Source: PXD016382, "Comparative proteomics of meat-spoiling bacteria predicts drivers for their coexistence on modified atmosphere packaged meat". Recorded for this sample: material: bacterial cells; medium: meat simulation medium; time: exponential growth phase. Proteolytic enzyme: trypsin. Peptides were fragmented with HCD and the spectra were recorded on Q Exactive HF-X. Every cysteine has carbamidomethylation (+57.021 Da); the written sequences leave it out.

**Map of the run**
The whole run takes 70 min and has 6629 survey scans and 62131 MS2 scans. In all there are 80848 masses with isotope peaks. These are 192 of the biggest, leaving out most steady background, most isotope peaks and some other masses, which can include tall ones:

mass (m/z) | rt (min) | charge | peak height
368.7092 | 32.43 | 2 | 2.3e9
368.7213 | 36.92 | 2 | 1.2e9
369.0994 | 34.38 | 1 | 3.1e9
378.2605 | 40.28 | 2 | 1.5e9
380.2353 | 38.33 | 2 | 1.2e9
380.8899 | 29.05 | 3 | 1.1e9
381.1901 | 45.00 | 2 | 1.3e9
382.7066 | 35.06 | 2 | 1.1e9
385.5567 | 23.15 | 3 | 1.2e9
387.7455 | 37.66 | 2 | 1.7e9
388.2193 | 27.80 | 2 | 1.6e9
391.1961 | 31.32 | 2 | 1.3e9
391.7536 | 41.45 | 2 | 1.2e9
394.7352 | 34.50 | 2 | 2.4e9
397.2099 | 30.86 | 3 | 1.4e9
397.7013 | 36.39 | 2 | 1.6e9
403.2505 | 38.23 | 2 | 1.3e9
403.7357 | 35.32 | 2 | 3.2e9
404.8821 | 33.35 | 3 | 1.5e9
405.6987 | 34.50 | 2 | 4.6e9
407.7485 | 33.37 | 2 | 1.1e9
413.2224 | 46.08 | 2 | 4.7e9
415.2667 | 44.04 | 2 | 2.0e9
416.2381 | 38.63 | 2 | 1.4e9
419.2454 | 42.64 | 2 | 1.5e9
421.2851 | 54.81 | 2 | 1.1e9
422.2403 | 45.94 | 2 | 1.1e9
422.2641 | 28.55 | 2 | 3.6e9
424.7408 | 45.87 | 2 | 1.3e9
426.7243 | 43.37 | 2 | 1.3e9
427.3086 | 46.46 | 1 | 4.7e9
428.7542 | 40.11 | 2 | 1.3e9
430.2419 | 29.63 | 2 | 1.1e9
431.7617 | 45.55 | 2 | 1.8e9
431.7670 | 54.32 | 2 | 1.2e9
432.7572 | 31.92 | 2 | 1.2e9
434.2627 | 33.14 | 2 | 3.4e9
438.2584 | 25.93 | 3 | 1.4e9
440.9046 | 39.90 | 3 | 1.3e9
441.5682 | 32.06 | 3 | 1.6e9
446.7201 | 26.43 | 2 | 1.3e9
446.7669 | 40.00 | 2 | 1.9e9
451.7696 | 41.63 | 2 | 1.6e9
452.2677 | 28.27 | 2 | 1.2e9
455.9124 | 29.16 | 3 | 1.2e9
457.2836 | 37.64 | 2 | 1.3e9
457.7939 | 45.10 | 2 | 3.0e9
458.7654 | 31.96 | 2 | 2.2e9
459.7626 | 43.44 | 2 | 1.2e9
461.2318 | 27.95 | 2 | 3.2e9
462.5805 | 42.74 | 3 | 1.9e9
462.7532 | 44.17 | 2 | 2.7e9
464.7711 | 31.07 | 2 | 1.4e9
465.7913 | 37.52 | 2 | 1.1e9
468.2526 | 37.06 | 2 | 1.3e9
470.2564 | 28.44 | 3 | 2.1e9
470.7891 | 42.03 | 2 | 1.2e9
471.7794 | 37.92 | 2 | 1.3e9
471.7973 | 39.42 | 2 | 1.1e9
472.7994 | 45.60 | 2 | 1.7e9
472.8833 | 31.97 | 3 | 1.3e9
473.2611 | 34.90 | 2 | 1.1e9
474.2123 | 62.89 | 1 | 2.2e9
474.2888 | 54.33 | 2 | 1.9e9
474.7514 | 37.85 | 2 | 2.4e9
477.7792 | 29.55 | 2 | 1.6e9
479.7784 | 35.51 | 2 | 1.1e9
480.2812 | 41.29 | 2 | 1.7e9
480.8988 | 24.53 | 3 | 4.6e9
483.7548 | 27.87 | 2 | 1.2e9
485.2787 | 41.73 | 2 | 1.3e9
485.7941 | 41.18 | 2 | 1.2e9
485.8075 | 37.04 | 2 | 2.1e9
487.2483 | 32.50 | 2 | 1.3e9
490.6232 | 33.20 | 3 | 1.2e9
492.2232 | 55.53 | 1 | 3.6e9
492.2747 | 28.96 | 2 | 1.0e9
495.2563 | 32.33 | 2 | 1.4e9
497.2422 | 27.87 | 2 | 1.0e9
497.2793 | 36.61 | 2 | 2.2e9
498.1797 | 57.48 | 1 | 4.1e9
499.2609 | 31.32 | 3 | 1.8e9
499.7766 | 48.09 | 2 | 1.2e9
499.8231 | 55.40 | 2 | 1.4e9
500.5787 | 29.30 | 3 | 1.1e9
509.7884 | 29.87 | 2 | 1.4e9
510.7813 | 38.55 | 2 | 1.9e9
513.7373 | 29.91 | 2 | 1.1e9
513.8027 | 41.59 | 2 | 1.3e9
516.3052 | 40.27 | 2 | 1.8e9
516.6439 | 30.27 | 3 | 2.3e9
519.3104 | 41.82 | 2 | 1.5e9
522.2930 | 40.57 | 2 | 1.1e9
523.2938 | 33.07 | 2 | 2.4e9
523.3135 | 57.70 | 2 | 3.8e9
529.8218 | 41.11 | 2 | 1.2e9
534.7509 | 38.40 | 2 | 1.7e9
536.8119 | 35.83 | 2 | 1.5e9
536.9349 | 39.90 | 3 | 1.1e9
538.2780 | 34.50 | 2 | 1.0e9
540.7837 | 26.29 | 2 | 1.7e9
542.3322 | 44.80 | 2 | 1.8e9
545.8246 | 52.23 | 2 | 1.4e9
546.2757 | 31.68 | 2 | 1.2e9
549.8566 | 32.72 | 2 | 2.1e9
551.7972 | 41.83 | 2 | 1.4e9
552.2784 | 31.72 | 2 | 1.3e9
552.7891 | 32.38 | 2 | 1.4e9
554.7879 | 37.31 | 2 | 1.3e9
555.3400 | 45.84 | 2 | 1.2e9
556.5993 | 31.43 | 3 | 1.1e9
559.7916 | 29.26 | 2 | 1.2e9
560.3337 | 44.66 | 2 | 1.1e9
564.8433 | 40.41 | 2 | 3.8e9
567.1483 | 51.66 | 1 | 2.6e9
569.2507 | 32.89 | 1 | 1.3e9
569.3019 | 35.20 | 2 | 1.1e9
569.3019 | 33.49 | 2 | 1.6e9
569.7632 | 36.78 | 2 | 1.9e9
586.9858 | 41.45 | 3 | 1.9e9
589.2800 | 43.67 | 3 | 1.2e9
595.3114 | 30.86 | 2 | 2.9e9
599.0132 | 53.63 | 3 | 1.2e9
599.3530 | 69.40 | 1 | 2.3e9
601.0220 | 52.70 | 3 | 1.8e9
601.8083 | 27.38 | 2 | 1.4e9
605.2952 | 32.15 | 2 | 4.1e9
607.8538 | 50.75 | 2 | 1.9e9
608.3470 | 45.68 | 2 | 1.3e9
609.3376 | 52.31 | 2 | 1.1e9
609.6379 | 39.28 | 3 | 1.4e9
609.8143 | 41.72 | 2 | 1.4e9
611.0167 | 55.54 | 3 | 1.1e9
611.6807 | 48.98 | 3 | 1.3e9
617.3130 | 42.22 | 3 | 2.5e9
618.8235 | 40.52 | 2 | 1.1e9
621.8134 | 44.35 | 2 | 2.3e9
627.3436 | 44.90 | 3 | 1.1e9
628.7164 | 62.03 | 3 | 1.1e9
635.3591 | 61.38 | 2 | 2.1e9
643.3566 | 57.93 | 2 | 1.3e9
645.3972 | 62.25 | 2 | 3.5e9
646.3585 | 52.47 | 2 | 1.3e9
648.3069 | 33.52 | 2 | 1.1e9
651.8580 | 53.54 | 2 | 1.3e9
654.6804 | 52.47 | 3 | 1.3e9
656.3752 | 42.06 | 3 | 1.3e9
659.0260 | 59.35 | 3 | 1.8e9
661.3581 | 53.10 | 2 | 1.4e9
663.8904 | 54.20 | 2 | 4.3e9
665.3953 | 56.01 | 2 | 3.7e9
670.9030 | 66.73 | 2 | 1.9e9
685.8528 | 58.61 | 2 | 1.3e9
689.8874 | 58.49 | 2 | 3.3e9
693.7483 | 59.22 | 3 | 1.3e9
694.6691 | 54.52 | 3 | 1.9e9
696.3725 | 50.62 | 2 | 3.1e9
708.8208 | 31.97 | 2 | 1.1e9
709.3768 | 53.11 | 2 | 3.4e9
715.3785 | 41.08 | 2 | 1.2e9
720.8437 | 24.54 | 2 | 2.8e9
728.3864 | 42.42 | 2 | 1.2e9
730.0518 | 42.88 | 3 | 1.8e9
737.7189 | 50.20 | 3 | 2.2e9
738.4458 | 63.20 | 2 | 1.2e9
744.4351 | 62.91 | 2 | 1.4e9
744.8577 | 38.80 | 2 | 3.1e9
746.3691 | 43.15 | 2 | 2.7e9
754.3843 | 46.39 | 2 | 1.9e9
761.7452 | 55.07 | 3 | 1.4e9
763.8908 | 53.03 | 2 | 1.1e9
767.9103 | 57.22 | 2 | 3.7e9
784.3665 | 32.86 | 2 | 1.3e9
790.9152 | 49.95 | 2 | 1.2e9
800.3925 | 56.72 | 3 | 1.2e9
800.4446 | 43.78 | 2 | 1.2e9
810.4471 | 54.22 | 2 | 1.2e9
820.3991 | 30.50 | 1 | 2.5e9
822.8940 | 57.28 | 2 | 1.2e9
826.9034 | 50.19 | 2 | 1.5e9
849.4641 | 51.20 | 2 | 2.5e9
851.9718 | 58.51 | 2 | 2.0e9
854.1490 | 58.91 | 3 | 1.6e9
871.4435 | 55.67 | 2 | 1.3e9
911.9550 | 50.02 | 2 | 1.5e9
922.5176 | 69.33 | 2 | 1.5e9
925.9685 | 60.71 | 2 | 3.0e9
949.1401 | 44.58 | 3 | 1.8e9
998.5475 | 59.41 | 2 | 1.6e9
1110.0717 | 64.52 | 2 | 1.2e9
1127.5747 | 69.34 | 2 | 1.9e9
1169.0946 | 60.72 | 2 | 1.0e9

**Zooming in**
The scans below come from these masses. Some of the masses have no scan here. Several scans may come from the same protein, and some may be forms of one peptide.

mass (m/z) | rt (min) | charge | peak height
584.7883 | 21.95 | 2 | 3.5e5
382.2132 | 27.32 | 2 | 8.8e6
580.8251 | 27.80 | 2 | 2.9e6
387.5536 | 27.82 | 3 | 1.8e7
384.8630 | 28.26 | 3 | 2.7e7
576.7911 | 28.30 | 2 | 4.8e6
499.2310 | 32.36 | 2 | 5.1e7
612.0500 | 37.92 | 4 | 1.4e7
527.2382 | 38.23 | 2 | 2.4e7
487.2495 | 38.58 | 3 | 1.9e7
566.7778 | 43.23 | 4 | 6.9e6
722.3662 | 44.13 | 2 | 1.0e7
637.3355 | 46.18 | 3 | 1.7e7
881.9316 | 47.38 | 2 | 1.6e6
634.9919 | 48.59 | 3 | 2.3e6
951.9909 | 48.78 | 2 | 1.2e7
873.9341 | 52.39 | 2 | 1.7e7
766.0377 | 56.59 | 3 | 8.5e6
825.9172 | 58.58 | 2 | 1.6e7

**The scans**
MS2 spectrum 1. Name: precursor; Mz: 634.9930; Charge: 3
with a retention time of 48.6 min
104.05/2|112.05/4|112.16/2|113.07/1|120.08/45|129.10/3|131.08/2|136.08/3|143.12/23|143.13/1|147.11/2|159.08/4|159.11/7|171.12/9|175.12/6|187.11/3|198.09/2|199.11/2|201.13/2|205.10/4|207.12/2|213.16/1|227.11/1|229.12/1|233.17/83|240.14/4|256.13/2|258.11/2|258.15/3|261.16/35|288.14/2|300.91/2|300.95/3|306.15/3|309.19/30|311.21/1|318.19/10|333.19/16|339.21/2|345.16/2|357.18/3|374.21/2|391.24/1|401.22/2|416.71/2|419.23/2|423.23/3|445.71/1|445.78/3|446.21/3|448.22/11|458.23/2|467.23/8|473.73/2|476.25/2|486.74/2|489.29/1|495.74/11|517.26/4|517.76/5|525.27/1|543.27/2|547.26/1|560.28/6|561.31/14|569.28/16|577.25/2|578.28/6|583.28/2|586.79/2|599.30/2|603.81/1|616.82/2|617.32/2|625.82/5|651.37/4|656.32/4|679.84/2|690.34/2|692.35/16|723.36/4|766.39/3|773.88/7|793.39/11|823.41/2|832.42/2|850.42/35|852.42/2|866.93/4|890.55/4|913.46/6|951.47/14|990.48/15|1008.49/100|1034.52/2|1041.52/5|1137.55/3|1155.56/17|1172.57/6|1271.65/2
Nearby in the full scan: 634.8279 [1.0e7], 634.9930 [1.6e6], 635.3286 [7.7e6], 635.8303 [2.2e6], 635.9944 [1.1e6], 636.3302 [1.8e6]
Ion assignments: 175.12: y1 | 651.37: y5 | 766.39: y6 | 913.46: y7 | 1041.52: y8 | 1172.57: y9 | 586.79: y9^2+ | 1271.65: y10 | 679.84: y11^2+ | 723.36: y12^2+ | 773.88: y13^2+ | 823.41: y14^2+ | 866.93: y15^2+ | 171.12: b2 | 258.15: b3 | 1155.56: y9-17 | 578.28: y9-17^2+ | 240.14: b3-18 | 339.21: b4-18 | 143.12: a2 | 104.05: M immonium | 120.08: F immonium | 136.08: Y immonium
Putative peptide: GISVTSSVMQFDYQGKR
Confidence: 99%
Protein: Peptide chain release factor 3 (prfC, A0AAW9K0V8)
Probable co-eluting peptide: IFGTGTMLDSAR, 2+, precursor 634.83. Ions: 261.16: b2 | 318.19: b3 | 333.19: y3 | 419.23: b4 | 448.22: y4 | 561.31: y5 | 692.35: y6 | 850.42: y8 | 951.47: y9 | 1008.49: y10

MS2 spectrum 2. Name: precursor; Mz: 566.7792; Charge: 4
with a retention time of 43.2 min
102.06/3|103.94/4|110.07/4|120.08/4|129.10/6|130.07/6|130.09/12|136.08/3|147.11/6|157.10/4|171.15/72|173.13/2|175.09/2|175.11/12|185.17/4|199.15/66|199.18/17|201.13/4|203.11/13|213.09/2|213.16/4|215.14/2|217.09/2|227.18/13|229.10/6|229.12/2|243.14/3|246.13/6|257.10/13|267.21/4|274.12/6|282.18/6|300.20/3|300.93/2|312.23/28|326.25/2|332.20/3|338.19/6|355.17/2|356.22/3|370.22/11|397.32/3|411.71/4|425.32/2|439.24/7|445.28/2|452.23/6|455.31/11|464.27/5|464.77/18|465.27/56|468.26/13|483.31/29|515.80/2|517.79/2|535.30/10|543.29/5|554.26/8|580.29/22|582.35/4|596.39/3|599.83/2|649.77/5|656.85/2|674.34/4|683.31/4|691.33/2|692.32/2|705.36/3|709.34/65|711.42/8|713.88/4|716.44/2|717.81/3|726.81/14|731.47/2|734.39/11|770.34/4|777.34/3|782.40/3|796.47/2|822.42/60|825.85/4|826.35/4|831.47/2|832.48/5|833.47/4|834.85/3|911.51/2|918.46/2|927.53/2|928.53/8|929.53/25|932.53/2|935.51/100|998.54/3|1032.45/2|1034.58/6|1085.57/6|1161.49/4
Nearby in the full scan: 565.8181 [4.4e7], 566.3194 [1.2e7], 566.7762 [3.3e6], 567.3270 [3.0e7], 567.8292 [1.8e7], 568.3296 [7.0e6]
Ion assignments: 338.19: y2 | 439.24: y3 | 554.26: y4 | 683.31: y5 | 770.34: y6 | 1032.45: y8 | 1161.49: y9 | 649.77: y10^2+ | 726.81: y12^2+ | 777.34: y13^2+ | 834.85: y14^2+ | 370.22: b3 | 483.31: b4 | 596.39: b5 | 711.42: b6 | 674.34: b12^2+ | 717.81: y12-18^2+ | 825.85: y14-18^2+ | 826.35: y14-17^2+ | 782.40: b14-18^2+ | 455.31: a4 | 102.06: E immonium | 110.07: H immonium | 120.08: F immonium | 136.08: Y immonium
Putative peptide: RVNILDTPGHEDFSEDTYR
Confidence: 90%
Protein: Peptide chain release factor 3 (prfC, A0AAW9K0V8)
Probable co-eluting peptide: VVLLEQNYR, 2+, precursor 567.33. Ions: 199.15: b2 | 312.23: b3 | 425.32: b4 | 452.23: y3 | 580.29: y4 | 709.34: y5 | 796.47: b7 | 822.42: y6 | 935.51: y7 | 1034.58: y8

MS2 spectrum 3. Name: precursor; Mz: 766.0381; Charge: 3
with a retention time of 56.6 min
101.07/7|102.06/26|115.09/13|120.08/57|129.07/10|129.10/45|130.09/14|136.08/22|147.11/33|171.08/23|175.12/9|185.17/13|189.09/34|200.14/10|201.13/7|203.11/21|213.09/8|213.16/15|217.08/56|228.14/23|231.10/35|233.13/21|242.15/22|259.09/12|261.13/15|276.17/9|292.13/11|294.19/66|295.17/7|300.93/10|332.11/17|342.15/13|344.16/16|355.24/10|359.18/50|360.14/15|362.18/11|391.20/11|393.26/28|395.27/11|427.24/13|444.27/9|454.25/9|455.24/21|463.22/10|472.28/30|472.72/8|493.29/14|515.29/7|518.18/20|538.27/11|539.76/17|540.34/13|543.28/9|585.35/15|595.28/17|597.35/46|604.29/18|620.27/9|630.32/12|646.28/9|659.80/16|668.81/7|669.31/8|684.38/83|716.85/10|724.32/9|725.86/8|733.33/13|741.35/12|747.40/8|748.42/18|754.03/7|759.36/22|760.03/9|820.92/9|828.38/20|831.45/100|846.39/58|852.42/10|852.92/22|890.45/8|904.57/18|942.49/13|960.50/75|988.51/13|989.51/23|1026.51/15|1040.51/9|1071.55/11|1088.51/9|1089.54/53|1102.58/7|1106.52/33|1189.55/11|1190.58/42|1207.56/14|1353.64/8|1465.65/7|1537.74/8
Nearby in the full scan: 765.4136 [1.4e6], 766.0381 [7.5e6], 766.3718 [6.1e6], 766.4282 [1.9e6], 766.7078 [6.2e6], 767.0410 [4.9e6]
Ion assignments: 147.11: y1 | 294.19: y2 | 393.26: y3 | 597.35: y5 | 684.38: y6 | 831.45: y7 | 960.50: y8 | 1089.54: y9 | 1190.58: y10 | 725.86: y12^2+ | 1537.74: y13 | 1040.51: y18^2+ | 217.08: b2 | 332.11: b3 | 518.18: b5 | 646.28: b6 | 759.36: b7 | 846.39: b8 | 1106.52: b10 | 1207.56: b11 | 604.29: b11^2+ | 668.81: b12^2+ | 1465.65: b13 | 733.33: b13^2+ | 129.10: y1-18 | 130.09: y1-17 | 276.17: y2-18 | 942.49: y8-18 | 716.85: y12-18^2+ | 741.35: b7-18 | 828.38: b8-18 | 463.22: b9-18^2+ | 1088.51: b10-18 | 1189.55: b11-18 | 595.28: b11-18^2+ | 659.80: b12-18^2+ | 724.32: b13-18^2+ | 189.09: a2 | 760.03: precursor-18^3+ | 201.13: IS internal | 203.11: TE-28 internal | 213.09: TE-18 internal | 231.10: TE internal | 233.13: PY-28 internal | 259.09: EE internal | 261.13: PY internal | 292.13: FSG internal | 344.16: PYT-18 internal | 360.14: TEE internal | 362.18: PYT internal | 391.20: SGFV internal | 620.27: PYTEE internal | 102.06: E immonium | 120.08: F immonium | 136.08: Y immonium | 669.31: b12^2+ 13C
Putative peptide: TDDGEKISPYTEEFSGFVFK
Confidence: 99%
Protein: Peptide chain release factor 3 (prfC, A0AAW9K0V8)

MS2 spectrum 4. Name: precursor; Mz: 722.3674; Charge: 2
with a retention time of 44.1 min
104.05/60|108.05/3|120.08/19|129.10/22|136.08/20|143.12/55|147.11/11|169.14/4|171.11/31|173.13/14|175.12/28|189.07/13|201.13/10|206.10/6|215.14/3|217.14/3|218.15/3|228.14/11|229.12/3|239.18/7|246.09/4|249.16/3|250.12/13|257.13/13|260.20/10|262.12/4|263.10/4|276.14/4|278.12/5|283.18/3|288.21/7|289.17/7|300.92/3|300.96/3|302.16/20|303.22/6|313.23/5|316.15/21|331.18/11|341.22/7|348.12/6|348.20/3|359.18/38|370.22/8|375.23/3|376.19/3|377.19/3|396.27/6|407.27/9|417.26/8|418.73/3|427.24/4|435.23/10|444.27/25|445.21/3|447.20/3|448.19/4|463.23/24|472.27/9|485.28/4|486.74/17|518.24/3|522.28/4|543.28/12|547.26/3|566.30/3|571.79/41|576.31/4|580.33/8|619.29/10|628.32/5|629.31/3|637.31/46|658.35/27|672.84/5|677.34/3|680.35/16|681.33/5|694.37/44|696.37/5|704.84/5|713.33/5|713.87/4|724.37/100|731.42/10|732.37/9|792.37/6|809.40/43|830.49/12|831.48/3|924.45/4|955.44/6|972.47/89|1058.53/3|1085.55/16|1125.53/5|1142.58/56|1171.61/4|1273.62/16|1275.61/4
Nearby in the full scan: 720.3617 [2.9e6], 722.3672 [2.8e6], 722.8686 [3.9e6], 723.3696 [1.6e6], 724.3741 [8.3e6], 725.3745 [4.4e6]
Ion assignments: 175.12: y1 | 303.22: y2 | 417.26: y3 | 580.33: y4 | 694.37: y5 | 809.40: y6 | 972.47: y7 | 486.74: y7^2+ | 1085.55: y8 | 543.28: y8^2+ | 1142.58: y9 | 571.79: y9^2+ | 1273.62: y10 | 637.31: y10^2+ | 171.11: b2 | 302.16: b3 | 359.18: b4 | 472.27: b5 | 677.34: y5-17 | 792.37: y6-17 | 955.44: y7-17 | 143.12: a2 | 331.18: a4 | 444.27: a5 | 189.07: MG internal | 250.12: NY-28 internal | 278.12: NY internal | 104.05: M immonium | 136.08: Y immonium
Putative peptide: GLMGLYDNYNKR
Confidence: 99%
Protein: Peptide chain release factor 3 (prfC, A0AAW9K0V8)

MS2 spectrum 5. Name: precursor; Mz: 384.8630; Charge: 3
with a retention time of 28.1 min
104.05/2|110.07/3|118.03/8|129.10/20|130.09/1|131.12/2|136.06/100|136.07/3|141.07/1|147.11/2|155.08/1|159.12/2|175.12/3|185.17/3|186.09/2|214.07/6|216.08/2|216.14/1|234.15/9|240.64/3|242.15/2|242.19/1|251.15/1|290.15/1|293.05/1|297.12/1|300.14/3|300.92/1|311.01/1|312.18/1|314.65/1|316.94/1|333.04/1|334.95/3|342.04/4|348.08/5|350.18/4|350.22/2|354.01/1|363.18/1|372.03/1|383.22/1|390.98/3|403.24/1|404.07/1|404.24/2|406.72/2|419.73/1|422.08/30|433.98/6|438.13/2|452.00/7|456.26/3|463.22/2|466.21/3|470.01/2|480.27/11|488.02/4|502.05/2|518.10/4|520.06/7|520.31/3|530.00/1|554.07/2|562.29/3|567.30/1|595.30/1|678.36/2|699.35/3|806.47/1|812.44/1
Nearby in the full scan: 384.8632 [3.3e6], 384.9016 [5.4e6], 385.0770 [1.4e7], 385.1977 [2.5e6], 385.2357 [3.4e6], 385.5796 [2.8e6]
Ion assignments: 175.12: y1 | 312.18: y2 | 383.22: y3 | 480.27: y4 | 240.64: y4^2+ | 595.30: y5 | 242.15: b2 | 104.05: M immonium | 110.07: H immonium
Putative peptide: IQANMDPAHR
Confidence: 90%
Protein: Peptide chain release factor 3 (prfC, A0AAW9K0V8)

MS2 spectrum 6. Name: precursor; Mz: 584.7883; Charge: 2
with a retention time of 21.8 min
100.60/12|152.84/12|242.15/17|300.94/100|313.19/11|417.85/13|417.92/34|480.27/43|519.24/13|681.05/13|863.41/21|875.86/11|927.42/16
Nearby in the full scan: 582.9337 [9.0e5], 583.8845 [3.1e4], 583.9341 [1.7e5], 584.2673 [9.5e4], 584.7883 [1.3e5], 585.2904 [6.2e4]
Ion assignments: 480.27: y4 | 927.42: y8 | 242.15: b2 | 313.19: b3 | 863.41: y8-64 | 519.24: y9-18^2+
Putative peptide: IQANM(+15.99)DPAHR
Confidence: 90%
Protein: Peptide chain release factor 3 (prfC, A0AAW9K0V8)

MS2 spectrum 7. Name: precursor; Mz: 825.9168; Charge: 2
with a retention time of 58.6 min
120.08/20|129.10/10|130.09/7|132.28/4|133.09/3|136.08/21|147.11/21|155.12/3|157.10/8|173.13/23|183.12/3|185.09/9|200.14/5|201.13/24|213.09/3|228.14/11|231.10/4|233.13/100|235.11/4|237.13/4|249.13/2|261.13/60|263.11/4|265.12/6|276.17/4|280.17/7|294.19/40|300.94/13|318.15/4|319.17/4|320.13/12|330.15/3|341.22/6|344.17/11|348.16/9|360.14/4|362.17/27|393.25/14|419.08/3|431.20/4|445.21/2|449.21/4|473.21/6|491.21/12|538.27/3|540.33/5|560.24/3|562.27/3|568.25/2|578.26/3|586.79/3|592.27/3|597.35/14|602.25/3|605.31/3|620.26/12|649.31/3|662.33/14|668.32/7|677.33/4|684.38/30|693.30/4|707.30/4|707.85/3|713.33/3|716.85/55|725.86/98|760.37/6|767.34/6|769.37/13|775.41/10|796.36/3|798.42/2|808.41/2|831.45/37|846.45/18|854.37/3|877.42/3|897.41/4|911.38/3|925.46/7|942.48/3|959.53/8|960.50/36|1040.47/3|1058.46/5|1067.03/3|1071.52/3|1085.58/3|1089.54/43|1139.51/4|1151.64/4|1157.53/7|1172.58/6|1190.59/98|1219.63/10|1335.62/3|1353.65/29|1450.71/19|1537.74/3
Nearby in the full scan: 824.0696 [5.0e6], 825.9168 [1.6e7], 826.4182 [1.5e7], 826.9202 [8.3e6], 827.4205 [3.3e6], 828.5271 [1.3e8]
Compared with scan 3, this peptide measures about 645.27 Da lighter. The peaks in common include scan 3's y5, y6, y7, y8, y9, y10, y12^2+ and y13. Shifted by that mass: scan 3's b8 to 201.13 (b2 here).
Ion assignments: 147.11: y1 | 294.19: y2 | 393.25: y3 | 540.33: y4 | 597.35: y5 | 684.38: y6 | 831.45: y7 | 960.50: y8 | 1089.54: y9 | 1190.59: y10 | 1353.65: y11 | 677.33: y11^2+ | 1450.71: y12 | 725.86: y12^2+ | 1537.74: y13 | 769.37: y13^2+ | 201.13: b2 | 129.10: y1-18 | 130.09: y1-17 | 276.17: y2-18 | 942.48: y8-18 | 1071.52: y9-18 | 1172.58: y10-18 | 586.79: y10-18^2+ | 668.32: y11-18^2+ | 716.85: y12-18^2+ | 760.37: y13-18^2+ | 183.12: b2-18 | 280.17: b3-18 | 173.13: a2 | 157.10: SP-28 internal | 185.09: SP internal | 213.09: TE-18 internal | 231.10: TE internal | 233.13: PY-28 internal | 235.11: FS internal | 237.13: YT-28 internal | 261.13: PY internal | 265.12: YT internal | 330.15: SPY-18 internal | 344.17: PYT-18 internal | 348.16: SPY internal | 360.14: TEE internal | 362.17: PYT internal | 449.21: SPYT internal | 620.26: PYTEE internal | 767.34: PYTEEF internal | 120.08: F immonium | 136.08: Y immonium
Putative peptide: ISPYTEEFSGFVFK
Confidence: 99%
Protein: Peptide chain release factor 3 (prfC, A0AAW9K0V8)

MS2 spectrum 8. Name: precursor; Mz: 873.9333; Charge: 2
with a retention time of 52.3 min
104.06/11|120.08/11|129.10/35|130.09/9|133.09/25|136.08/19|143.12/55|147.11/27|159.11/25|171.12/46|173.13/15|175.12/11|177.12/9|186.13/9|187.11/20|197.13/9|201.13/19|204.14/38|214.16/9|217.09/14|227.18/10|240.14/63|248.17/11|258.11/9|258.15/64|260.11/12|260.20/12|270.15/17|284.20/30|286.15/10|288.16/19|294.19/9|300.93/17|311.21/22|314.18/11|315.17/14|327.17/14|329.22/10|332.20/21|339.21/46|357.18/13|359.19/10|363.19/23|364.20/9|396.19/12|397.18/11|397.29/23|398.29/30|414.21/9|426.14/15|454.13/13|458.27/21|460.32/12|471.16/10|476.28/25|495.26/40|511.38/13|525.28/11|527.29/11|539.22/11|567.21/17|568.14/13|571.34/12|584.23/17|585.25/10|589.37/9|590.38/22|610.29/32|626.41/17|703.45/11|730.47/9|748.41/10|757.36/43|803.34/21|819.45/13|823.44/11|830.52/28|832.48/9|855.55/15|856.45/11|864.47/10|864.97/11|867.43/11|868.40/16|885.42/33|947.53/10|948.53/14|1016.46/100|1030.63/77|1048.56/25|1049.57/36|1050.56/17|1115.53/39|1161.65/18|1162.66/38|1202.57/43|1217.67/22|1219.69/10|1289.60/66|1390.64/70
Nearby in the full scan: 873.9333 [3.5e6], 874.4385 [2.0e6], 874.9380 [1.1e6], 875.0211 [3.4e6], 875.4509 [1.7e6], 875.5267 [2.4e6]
Against scan 1, this peptide measures about 156.11 Da lighter. Shared peaks include scan 1's b2 and b3. Moved by the same mass: that scan's y5 to 495.26 (y4 here), y6 to 610.29 (y5 here), y7 to 757.36 (y6 here), y8 to 885.42 (y7 here), y9 to 1016.46 (y8 here).
Ion assignments: 147.11: y1 | 204.14: y2 | 332.20: y3 | 495.26: y4 | 610.29: y5 | 757.36: y6 | 885.42: y7 | 1016.46: y8 | 1115.53: y9 | 1202.57: y10 | 1289.60: y11 | 1390.64: y12 | 171.12: b2 | 258.15: b3 | 458.27: b5 | 129.10: y1-18 | 130.09: y1-17 | 186.13: y2-18 | 187.11: y2-17 | 315.17: y3-17 | 868.40: y7-17 | 240.14: b3-18 | 339.21: b4-18 | 527.29: b6-18 | 143.12: a2 | 173.13: IS-28 internal | 201.13: IS internal | 260.11: MQ internal | 270.15: SVT-18 internal | 288.16: SVT internal | 104.06: M immonium | 120.08: F immonium | 136.08: Y immonium
Putative peptide: GISVTSSVMQFDYQGK
Confidence: 99%
Protein: Peptide chain release factor 3 (prfC, A0AAW9K0V8)

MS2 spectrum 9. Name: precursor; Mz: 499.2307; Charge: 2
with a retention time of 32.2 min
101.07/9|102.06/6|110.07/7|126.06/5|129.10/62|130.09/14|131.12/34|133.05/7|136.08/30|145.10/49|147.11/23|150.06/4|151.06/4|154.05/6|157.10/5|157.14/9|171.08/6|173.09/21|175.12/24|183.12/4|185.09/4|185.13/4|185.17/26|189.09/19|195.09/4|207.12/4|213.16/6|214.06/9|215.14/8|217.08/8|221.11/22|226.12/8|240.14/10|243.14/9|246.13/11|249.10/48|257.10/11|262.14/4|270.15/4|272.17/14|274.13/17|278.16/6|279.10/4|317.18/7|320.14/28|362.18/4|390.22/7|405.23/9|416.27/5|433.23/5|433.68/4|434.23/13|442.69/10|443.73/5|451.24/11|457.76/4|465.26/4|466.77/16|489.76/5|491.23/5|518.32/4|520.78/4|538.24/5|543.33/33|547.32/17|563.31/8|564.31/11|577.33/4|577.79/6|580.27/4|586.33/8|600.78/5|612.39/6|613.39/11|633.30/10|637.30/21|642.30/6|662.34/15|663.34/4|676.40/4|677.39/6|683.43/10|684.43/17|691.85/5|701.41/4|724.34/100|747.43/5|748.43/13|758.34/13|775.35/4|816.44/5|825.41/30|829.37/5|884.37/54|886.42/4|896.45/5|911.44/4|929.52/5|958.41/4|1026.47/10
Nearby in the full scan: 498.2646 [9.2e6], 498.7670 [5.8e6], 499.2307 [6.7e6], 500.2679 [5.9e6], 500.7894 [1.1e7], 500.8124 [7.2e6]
Ion assignments: 175.12: y1 | 451.24: y3 | 637.30: y5 | 724.34: y6 | 884.37: y7 | 442.69: y7^2+ | 274.13: b2 | 433.23: y3-18 | 433.68: y7-18^2+ | 246.13: a2 | 102.06: E immonium | 133.05: C(cam) immonium
Putative peptide: ICSGEFER
Confidence: 99%
Protein: Peptide chain release factor 3 (prfC, A0AAW9K0V8)
Probable co-eluting peptide: LVEKDYDDKGWK, 3+, precursor 499.26. Ions: 147.11: y1 | 213.16: b2 | 390.22: y3 | 518.32: y4 | 911.44: y7 | 1026.47: y8

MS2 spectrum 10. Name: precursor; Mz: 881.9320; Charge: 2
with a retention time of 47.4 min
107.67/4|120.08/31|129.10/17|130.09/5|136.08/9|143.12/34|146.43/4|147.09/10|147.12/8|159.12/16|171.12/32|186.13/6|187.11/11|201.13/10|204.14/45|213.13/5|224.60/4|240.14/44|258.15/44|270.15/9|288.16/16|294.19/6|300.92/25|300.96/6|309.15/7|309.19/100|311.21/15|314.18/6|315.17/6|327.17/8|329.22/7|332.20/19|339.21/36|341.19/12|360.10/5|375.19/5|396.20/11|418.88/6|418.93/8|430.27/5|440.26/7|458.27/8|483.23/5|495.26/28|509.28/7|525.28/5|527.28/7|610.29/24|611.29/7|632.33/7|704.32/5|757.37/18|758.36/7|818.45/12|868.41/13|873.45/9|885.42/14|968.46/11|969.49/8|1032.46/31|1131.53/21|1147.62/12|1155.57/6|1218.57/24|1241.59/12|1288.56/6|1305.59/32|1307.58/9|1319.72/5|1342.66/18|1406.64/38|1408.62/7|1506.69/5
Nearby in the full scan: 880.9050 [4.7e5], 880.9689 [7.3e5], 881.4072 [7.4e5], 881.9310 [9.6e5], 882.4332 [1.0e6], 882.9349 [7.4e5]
Relative to scan 8, this peptide measures about 16.00 Da heavier. The peaks in common include scan 8's b5, y1, y2, y3, y4, y5, y6 and y7. Shifted by that mass: that scan's y8 to 1032.46, y9 to 1131.53, y10 to 1218.57, y11 to 1305.59, y12 to 1406.64.
Ion assignments: 147.12: y1 | 204.14: y2 | 332.20: y3 | 495.26: y4 | 610.29: y5 | 757.37: y6 | 885.42: y7 | 1032.46: y8 | 1131.53: y9 | 1218.57: y10 | 1305.59: y11 | 1406.64: y12 | 171.12: b2 | 258.15: b3 | 458.27: b5 | 632.33: b7 | 129.10: y1-18 | 130.09: y1-17 | 186.13: y2-18 | 187.11: y2-17 | 315.17: y3-17 | 868.41: y7-17 | 968.46: y8-64 | 1241.59: y11-64 | 1288.56: y11-17 | 240.14: b3-18 | 339.21: b4-18 | 440.26: b5-18 | 527.28: b6-18 | 143.12: a2 | 430.27: a5 | 201.13: IS internal | 270.15: SVT-18 internal | 288.16: SVT internal | 375.19: SVTS internal | 120.08: F immonium | 136.08: Y immonium
Putative peptide: GISVTSSVM(+15.99)QFDYQGK
Confidence: 99%
Protein: Peptide chain release factor 3 (prfC, A0AAW9K0V8)

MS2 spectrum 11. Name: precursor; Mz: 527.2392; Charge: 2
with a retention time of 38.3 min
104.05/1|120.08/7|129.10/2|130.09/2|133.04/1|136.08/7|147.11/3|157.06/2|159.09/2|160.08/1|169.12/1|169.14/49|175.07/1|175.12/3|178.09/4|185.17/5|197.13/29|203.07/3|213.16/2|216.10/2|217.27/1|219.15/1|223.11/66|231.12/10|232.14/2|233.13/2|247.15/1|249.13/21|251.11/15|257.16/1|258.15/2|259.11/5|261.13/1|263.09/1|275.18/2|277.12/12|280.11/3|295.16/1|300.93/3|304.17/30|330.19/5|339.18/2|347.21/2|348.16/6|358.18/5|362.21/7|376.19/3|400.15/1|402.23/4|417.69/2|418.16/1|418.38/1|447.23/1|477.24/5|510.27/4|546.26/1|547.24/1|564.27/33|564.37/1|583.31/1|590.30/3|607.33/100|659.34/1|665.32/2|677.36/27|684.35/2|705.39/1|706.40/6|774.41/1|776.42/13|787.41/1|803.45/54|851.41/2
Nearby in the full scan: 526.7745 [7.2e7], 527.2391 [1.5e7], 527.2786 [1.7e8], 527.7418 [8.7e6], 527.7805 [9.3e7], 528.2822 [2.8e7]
Ion assignments: 147.11: y1 | 665.32: y5 | 851.41: y6 | 203.07: b2 | 129.10: y1-18 | 130.09: y1-17 | 258.15: y2-18 | 417.69: y6-17^2+ | 175.07: a2 | 104.05: M immonium | 159.09: W immonium
Putative peptide: SDWM(+15.99)EIEK
Confidence: 90%
Protein: Peptide chain release factor 3 (prfC, A0AAW9K0V8)

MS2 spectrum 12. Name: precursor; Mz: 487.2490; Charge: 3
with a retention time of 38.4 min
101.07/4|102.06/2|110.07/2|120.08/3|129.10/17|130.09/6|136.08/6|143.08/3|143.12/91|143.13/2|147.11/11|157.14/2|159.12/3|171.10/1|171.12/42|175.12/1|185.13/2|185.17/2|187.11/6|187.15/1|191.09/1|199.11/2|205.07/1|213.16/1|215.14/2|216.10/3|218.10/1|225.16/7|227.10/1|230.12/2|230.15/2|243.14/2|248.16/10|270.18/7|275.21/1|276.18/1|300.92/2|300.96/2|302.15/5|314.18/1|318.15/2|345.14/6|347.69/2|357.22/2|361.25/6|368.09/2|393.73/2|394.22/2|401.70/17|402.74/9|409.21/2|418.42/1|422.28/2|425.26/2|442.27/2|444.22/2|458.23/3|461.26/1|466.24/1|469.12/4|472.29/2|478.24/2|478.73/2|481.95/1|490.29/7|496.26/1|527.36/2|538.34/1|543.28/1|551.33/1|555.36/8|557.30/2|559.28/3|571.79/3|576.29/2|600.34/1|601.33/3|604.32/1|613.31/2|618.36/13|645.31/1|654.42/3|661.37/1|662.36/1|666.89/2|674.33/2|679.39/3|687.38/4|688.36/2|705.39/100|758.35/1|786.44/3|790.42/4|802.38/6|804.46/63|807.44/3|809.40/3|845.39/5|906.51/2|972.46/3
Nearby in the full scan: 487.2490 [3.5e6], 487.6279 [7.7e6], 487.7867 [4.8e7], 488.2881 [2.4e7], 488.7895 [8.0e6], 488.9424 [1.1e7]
Relative to scan 4, the neutral mass is about 16.00 Da heavier. The peaks in common include that scan's b2, y1, y6, y7, y8^2+ and y9^2+. Shifted by that mass, divided by the ion's charge: scan 4's y10^2+ to 645.31.
Ion assignments: 175.12: y1 | 347.69: y5^2+ | 809.40: y6 | 972.46: y7 | 543.28: y8^2+ | 571.79: y9^2+ | 645.31: y10^2+ | 171.12: b2 | 318.15: b3 | 613.31: y10-64^2+ | 143.12: a2 | 136.08: Y immonium
Putative peptide: GLM(+15.99)GLYDNYNKR
Confidence: 90%
Protein: Peptide chain release factor 3 (prfC, A0AAW9K0V8)

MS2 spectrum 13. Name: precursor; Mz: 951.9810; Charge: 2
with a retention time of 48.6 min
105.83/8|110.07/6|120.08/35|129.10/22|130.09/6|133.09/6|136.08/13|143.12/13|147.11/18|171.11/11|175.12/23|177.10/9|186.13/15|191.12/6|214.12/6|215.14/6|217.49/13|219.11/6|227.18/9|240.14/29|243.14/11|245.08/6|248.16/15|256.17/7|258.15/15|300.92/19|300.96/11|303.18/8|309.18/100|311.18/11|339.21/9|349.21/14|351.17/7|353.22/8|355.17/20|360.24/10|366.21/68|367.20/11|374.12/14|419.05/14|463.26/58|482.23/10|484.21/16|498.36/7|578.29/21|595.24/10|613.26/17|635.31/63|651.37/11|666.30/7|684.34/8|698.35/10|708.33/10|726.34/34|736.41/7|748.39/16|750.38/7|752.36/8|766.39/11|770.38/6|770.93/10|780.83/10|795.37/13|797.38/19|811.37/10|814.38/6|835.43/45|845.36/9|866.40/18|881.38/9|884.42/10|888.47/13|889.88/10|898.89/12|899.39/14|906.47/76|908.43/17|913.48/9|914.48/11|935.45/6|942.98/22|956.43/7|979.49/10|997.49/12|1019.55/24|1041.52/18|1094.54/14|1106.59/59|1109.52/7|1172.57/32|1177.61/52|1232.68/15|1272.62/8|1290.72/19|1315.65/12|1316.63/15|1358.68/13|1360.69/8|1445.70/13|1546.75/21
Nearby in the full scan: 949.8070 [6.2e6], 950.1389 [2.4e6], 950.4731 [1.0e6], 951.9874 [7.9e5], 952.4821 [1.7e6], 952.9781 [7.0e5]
The same neutral mass as scan 1, at another charge and at about the same time. The peaks in common include that scan's b2, b3, y1, y5, y6, y7, y8 and y9.
Ion assignments: 175.12: y1 | 360.24: y3 | 651.37: y5 | 766.39: y6 | 913.48: y7 | 1041.52: y8 | 1172.57: y9 | 1358.68: y11 | 1445.70: y12 | 1546.75: y13 | 171.11: b2 | 258.15: b3 | 748.39: y6-18 | 914.48: y16-18^2+ | 240.14: b3-18 | 339.21: b4-18 | 143.12: a2 | 942.98: precursor-18^2+ | 120.08: F immonium | 136.08: Y immonium
Putative peptide: GISVTSSVMQFDYQGKR
Confidence: 90%
Protein: Peptide chain release factor 3 (prfC, A0AAW9K0V8)

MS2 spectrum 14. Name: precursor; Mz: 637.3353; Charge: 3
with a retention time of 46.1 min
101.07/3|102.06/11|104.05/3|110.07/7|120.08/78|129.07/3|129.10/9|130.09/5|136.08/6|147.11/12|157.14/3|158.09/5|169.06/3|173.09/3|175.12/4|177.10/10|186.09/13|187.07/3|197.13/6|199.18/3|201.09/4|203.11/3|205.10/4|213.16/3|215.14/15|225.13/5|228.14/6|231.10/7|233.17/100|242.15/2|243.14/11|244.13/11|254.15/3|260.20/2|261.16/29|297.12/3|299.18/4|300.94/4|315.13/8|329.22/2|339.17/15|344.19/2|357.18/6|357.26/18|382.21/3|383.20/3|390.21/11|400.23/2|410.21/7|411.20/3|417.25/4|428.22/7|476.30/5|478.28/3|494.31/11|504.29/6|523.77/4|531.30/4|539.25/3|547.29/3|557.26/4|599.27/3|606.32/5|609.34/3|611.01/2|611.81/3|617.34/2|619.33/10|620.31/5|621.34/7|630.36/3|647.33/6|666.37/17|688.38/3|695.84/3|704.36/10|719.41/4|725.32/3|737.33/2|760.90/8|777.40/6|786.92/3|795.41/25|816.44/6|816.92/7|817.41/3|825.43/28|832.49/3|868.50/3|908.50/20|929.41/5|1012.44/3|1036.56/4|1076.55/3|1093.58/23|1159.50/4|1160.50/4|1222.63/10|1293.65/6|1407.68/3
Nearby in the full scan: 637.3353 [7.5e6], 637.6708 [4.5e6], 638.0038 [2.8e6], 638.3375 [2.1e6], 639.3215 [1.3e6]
Ion assignments: 147.11: y1 | 260.20: y2 | 357.26: y3 | 494.31: y4 | 609.34: y5 | 666.37: y6 | 795.41: y7 | 908.50: y8 | 1036.56: y9 | 1093.58: y10 | 547.29: y10^2+ | 1222.63: y11 | 611.81: y11^2+ | 1293.65: y12 | 647.33: y12^2+ | 704.36: y13^2+ | 760.90: y14^2+ | 825.43: y15^2+ | 261.16: b2 | 390.21: b3 | 617.34: b5 | 688.38: b6 | 129.10: y1-18 | 130.09: y1-17 | 777.40: y7-18 | 1076.55: y10-17 | 695.84: y13-17^2+ | 233.17: a2 | 158.09: NA-28 internal | 169.06: EG-18 internal | 173.09: AE-28 internal | 186.09: NA internal | 187.07: EG internal | 201.09: AE internal | 215.14: IE-28 internal | 225.13: IE-18 internal | 228.14: LN internal | 242.15: QI internal | 243.14: IE internal | 297.12: NAE-18 internal | 299.18: LNA internal | 315.13: NAE internal | 428.22: ELNA internal | 101.07: Q immonium | 102.06: E immonium | 110.07: H immonium | 120.08: F immonium
Putative peptide: FIELNAEGQIEGDHPIK
Confidence: 99%
Protein: Peptide chain release factor 3 (prfC, A0AAW9K0V8)

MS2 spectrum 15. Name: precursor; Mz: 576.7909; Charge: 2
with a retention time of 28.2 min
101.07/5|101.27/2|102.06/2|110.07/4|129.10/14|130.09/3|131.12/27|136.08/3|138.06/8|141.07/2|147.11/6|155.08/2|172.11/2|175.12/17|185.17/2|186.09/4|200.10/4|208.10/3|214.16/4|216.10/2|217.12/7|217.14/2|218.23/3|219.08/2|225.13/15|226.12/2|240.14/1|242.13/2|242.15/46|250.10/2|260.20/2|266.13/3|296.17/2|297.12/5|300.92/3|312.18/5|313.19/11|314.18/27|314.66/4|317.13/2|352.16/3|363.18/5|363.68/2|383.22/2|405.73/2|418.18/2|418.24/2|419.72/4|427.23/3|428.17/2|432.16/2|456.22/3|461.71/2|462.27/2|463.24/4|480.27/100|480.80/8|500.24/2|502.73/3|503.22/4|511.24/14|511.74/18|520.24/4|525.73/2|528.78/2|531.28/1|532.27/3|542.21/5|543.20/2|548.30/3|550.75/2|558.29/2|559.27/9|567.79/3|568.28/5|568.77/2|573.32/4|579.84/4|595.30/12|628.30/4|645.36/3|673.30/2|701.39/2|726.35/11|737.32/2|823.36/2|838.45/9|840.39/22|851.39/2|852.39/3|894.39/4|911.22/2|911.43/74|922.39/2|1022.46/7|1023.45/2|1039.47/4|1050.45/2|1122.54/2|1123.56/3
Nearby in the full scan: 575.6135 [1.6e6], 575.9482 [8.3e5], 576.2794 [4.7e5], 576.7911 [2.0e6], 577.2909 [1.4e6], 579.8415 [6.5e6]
The same neutral mass as scan 5, in a different charge state and at about the same time. The peaks in common include scan 5's b2, y1, y2, y3, y4 and y5.
Ion assignments: 175.12: y1 | 312.18: y2 | 383.22: y3 | 480.27: y4 | 595.30: y5 | 726.35: y6 | 363.68: y6^2+ | 840.39: y7 | 911.43: y8 | 456.22: y8^2+ | 520.24: y9^2+ | 242.15: b2 | 313.19: b3 | 427.23: b4 | 673.30: b6 | 462.27: y4-18 | 463.24: y4-17 | 823.36: y7-17 | 894.39: y8-17 | 1022.46: y9-17 | 511.24: y9-18^2+ | 511.74: y9-17^2+ | 225.13: b2-17 | 296.17: b3-17 | 214.16: a2 | 567.79: precursor-18^2+ | 568.28: precursor-17^2+ | 172.11: QA-28 internal | 186.09: AN internal | 200.10: QA internal | 317.13: ANM internal | 432.16: ANMD internal | 101.07: Q immonium | 110.07: H immonium
Putative peptide: IQANMDPAHR
Confidence: 99%
Protein: Peptide chain release factor 3 (prfC, A0AAW9K0V8)

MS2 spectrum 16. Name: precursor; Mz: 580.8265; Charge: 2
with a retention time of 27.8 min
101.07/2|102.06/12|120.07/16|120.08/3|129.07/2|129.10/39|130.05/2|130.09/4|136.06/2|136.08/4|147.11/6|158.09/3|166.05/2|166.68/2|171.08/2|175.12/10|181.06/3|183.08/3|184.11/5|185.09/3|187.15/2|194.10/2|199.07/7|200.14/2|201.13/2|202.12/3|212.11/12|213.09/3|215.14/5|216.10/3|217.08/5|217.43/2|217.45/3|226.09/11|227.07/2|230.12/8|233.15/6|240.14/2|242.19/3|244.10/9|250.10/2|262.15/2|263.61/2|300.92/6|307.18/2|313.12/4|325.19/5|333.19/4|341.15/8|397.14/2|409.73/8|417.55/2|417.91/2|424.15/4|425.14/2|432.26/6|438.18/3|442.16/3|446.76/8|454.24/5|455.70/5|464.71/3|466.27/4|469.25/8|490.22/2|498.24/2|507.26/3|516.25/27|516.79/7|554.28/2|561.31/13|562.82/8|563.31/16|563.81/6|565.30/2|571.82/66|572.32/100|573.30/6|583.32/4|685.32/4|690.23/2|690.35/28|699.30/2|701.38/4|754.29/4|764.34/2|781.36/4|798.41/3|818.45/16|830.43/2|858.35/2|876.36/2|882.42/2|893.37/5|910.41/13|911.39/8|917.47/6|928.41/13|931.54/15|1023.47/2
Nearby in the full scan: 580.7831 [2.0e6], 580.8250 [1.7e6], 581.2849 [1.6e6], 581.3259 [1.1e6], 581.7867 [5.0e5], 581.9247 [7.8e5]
Ion assignments: 175.12: y1 | 262.15: y2 | 333.19: y3 | 432.26: y4 | 561.31: y5 | 690.35: y6 | 818.45: y7 | 409.73: y7^2+ | 931.54: y8 | 466.27: y8^2+ | 516.79: y9^2+ | 230.12: b2 | 158.09: y1-17 | 212.11: b2-18 | 213.09: b2-17 | 325.19: b3-18 | 583.32: b5-17 | 101.07: a1 | 202.12: a2 | 571.82: precursor-18^2+ | 572.32: precursor-17^2+ | 187.15: TL-28 internal | 215.14: TL internal | 242.19: LK internal | 102.06: E immonium
Putative peptide: QTLKEEVASR
Confidence: 99%
Protein: Peptide chain release factor 3 (prfC, A0AAW9K0V8)

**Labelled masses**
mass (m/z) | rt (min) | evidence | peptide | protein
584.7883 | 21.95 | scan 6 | IQANM(+15.99)DPAHR | prfC
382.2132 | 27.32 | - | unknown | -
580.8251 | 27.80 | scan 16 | QTLKEEVASR | prfC
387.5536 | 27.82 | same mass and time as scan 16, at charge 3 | QTLKEEVASR | prfC
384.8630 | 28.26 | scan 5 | IQANMDPAHR | prfC
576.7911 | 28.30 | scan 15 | IQANMDPAHR | prfC
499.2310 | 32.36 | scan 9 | ICSGEFER | prfC
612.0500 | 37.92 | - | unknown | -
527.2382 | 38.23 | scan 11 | SDWM(+15.99)EIEK | prfC
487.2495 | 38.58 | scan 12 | GLM(+15.99)GLYDNYNKR | prfC
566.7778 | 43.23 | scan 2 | RVNILDTPGHEDFSEDTYR | prfC
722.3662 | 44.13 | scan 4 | GLMGLYDNYNKR | prfC
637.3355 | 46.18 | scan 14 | FIELNAEGQIEGDHPIK | prfC
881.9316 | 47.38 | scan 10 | GISVTSSVM(+15.99)QFDYQGK | prfC
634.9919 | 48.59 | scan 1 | GISVTSSVMQFDYQGKR | prfC
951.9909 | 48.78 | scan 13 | GISVTSSVMQFDYQGKR | prfC
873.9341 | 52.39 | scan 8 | GISVTSSVMQFDYQGK | prfC
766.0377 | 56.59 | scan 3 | TDDGEKISPYTEEFSGFVFK | prfC
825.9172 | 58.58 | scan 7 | ISPYTEEFSGFVFK | prfC

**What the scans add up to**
- Scans 1, 2, 3, 4, 5, 6, 7, 8, 9, 10, 11, 12, 13, 14, 15 and 16: 11 peptides of Peptide chain release factor 3 (prfC, A0AAW9K0V8). These scans cover residues 3-12, 56-63, 66-100, 177-188, 202-218, 283-312 and 320-327 of its 525 residues.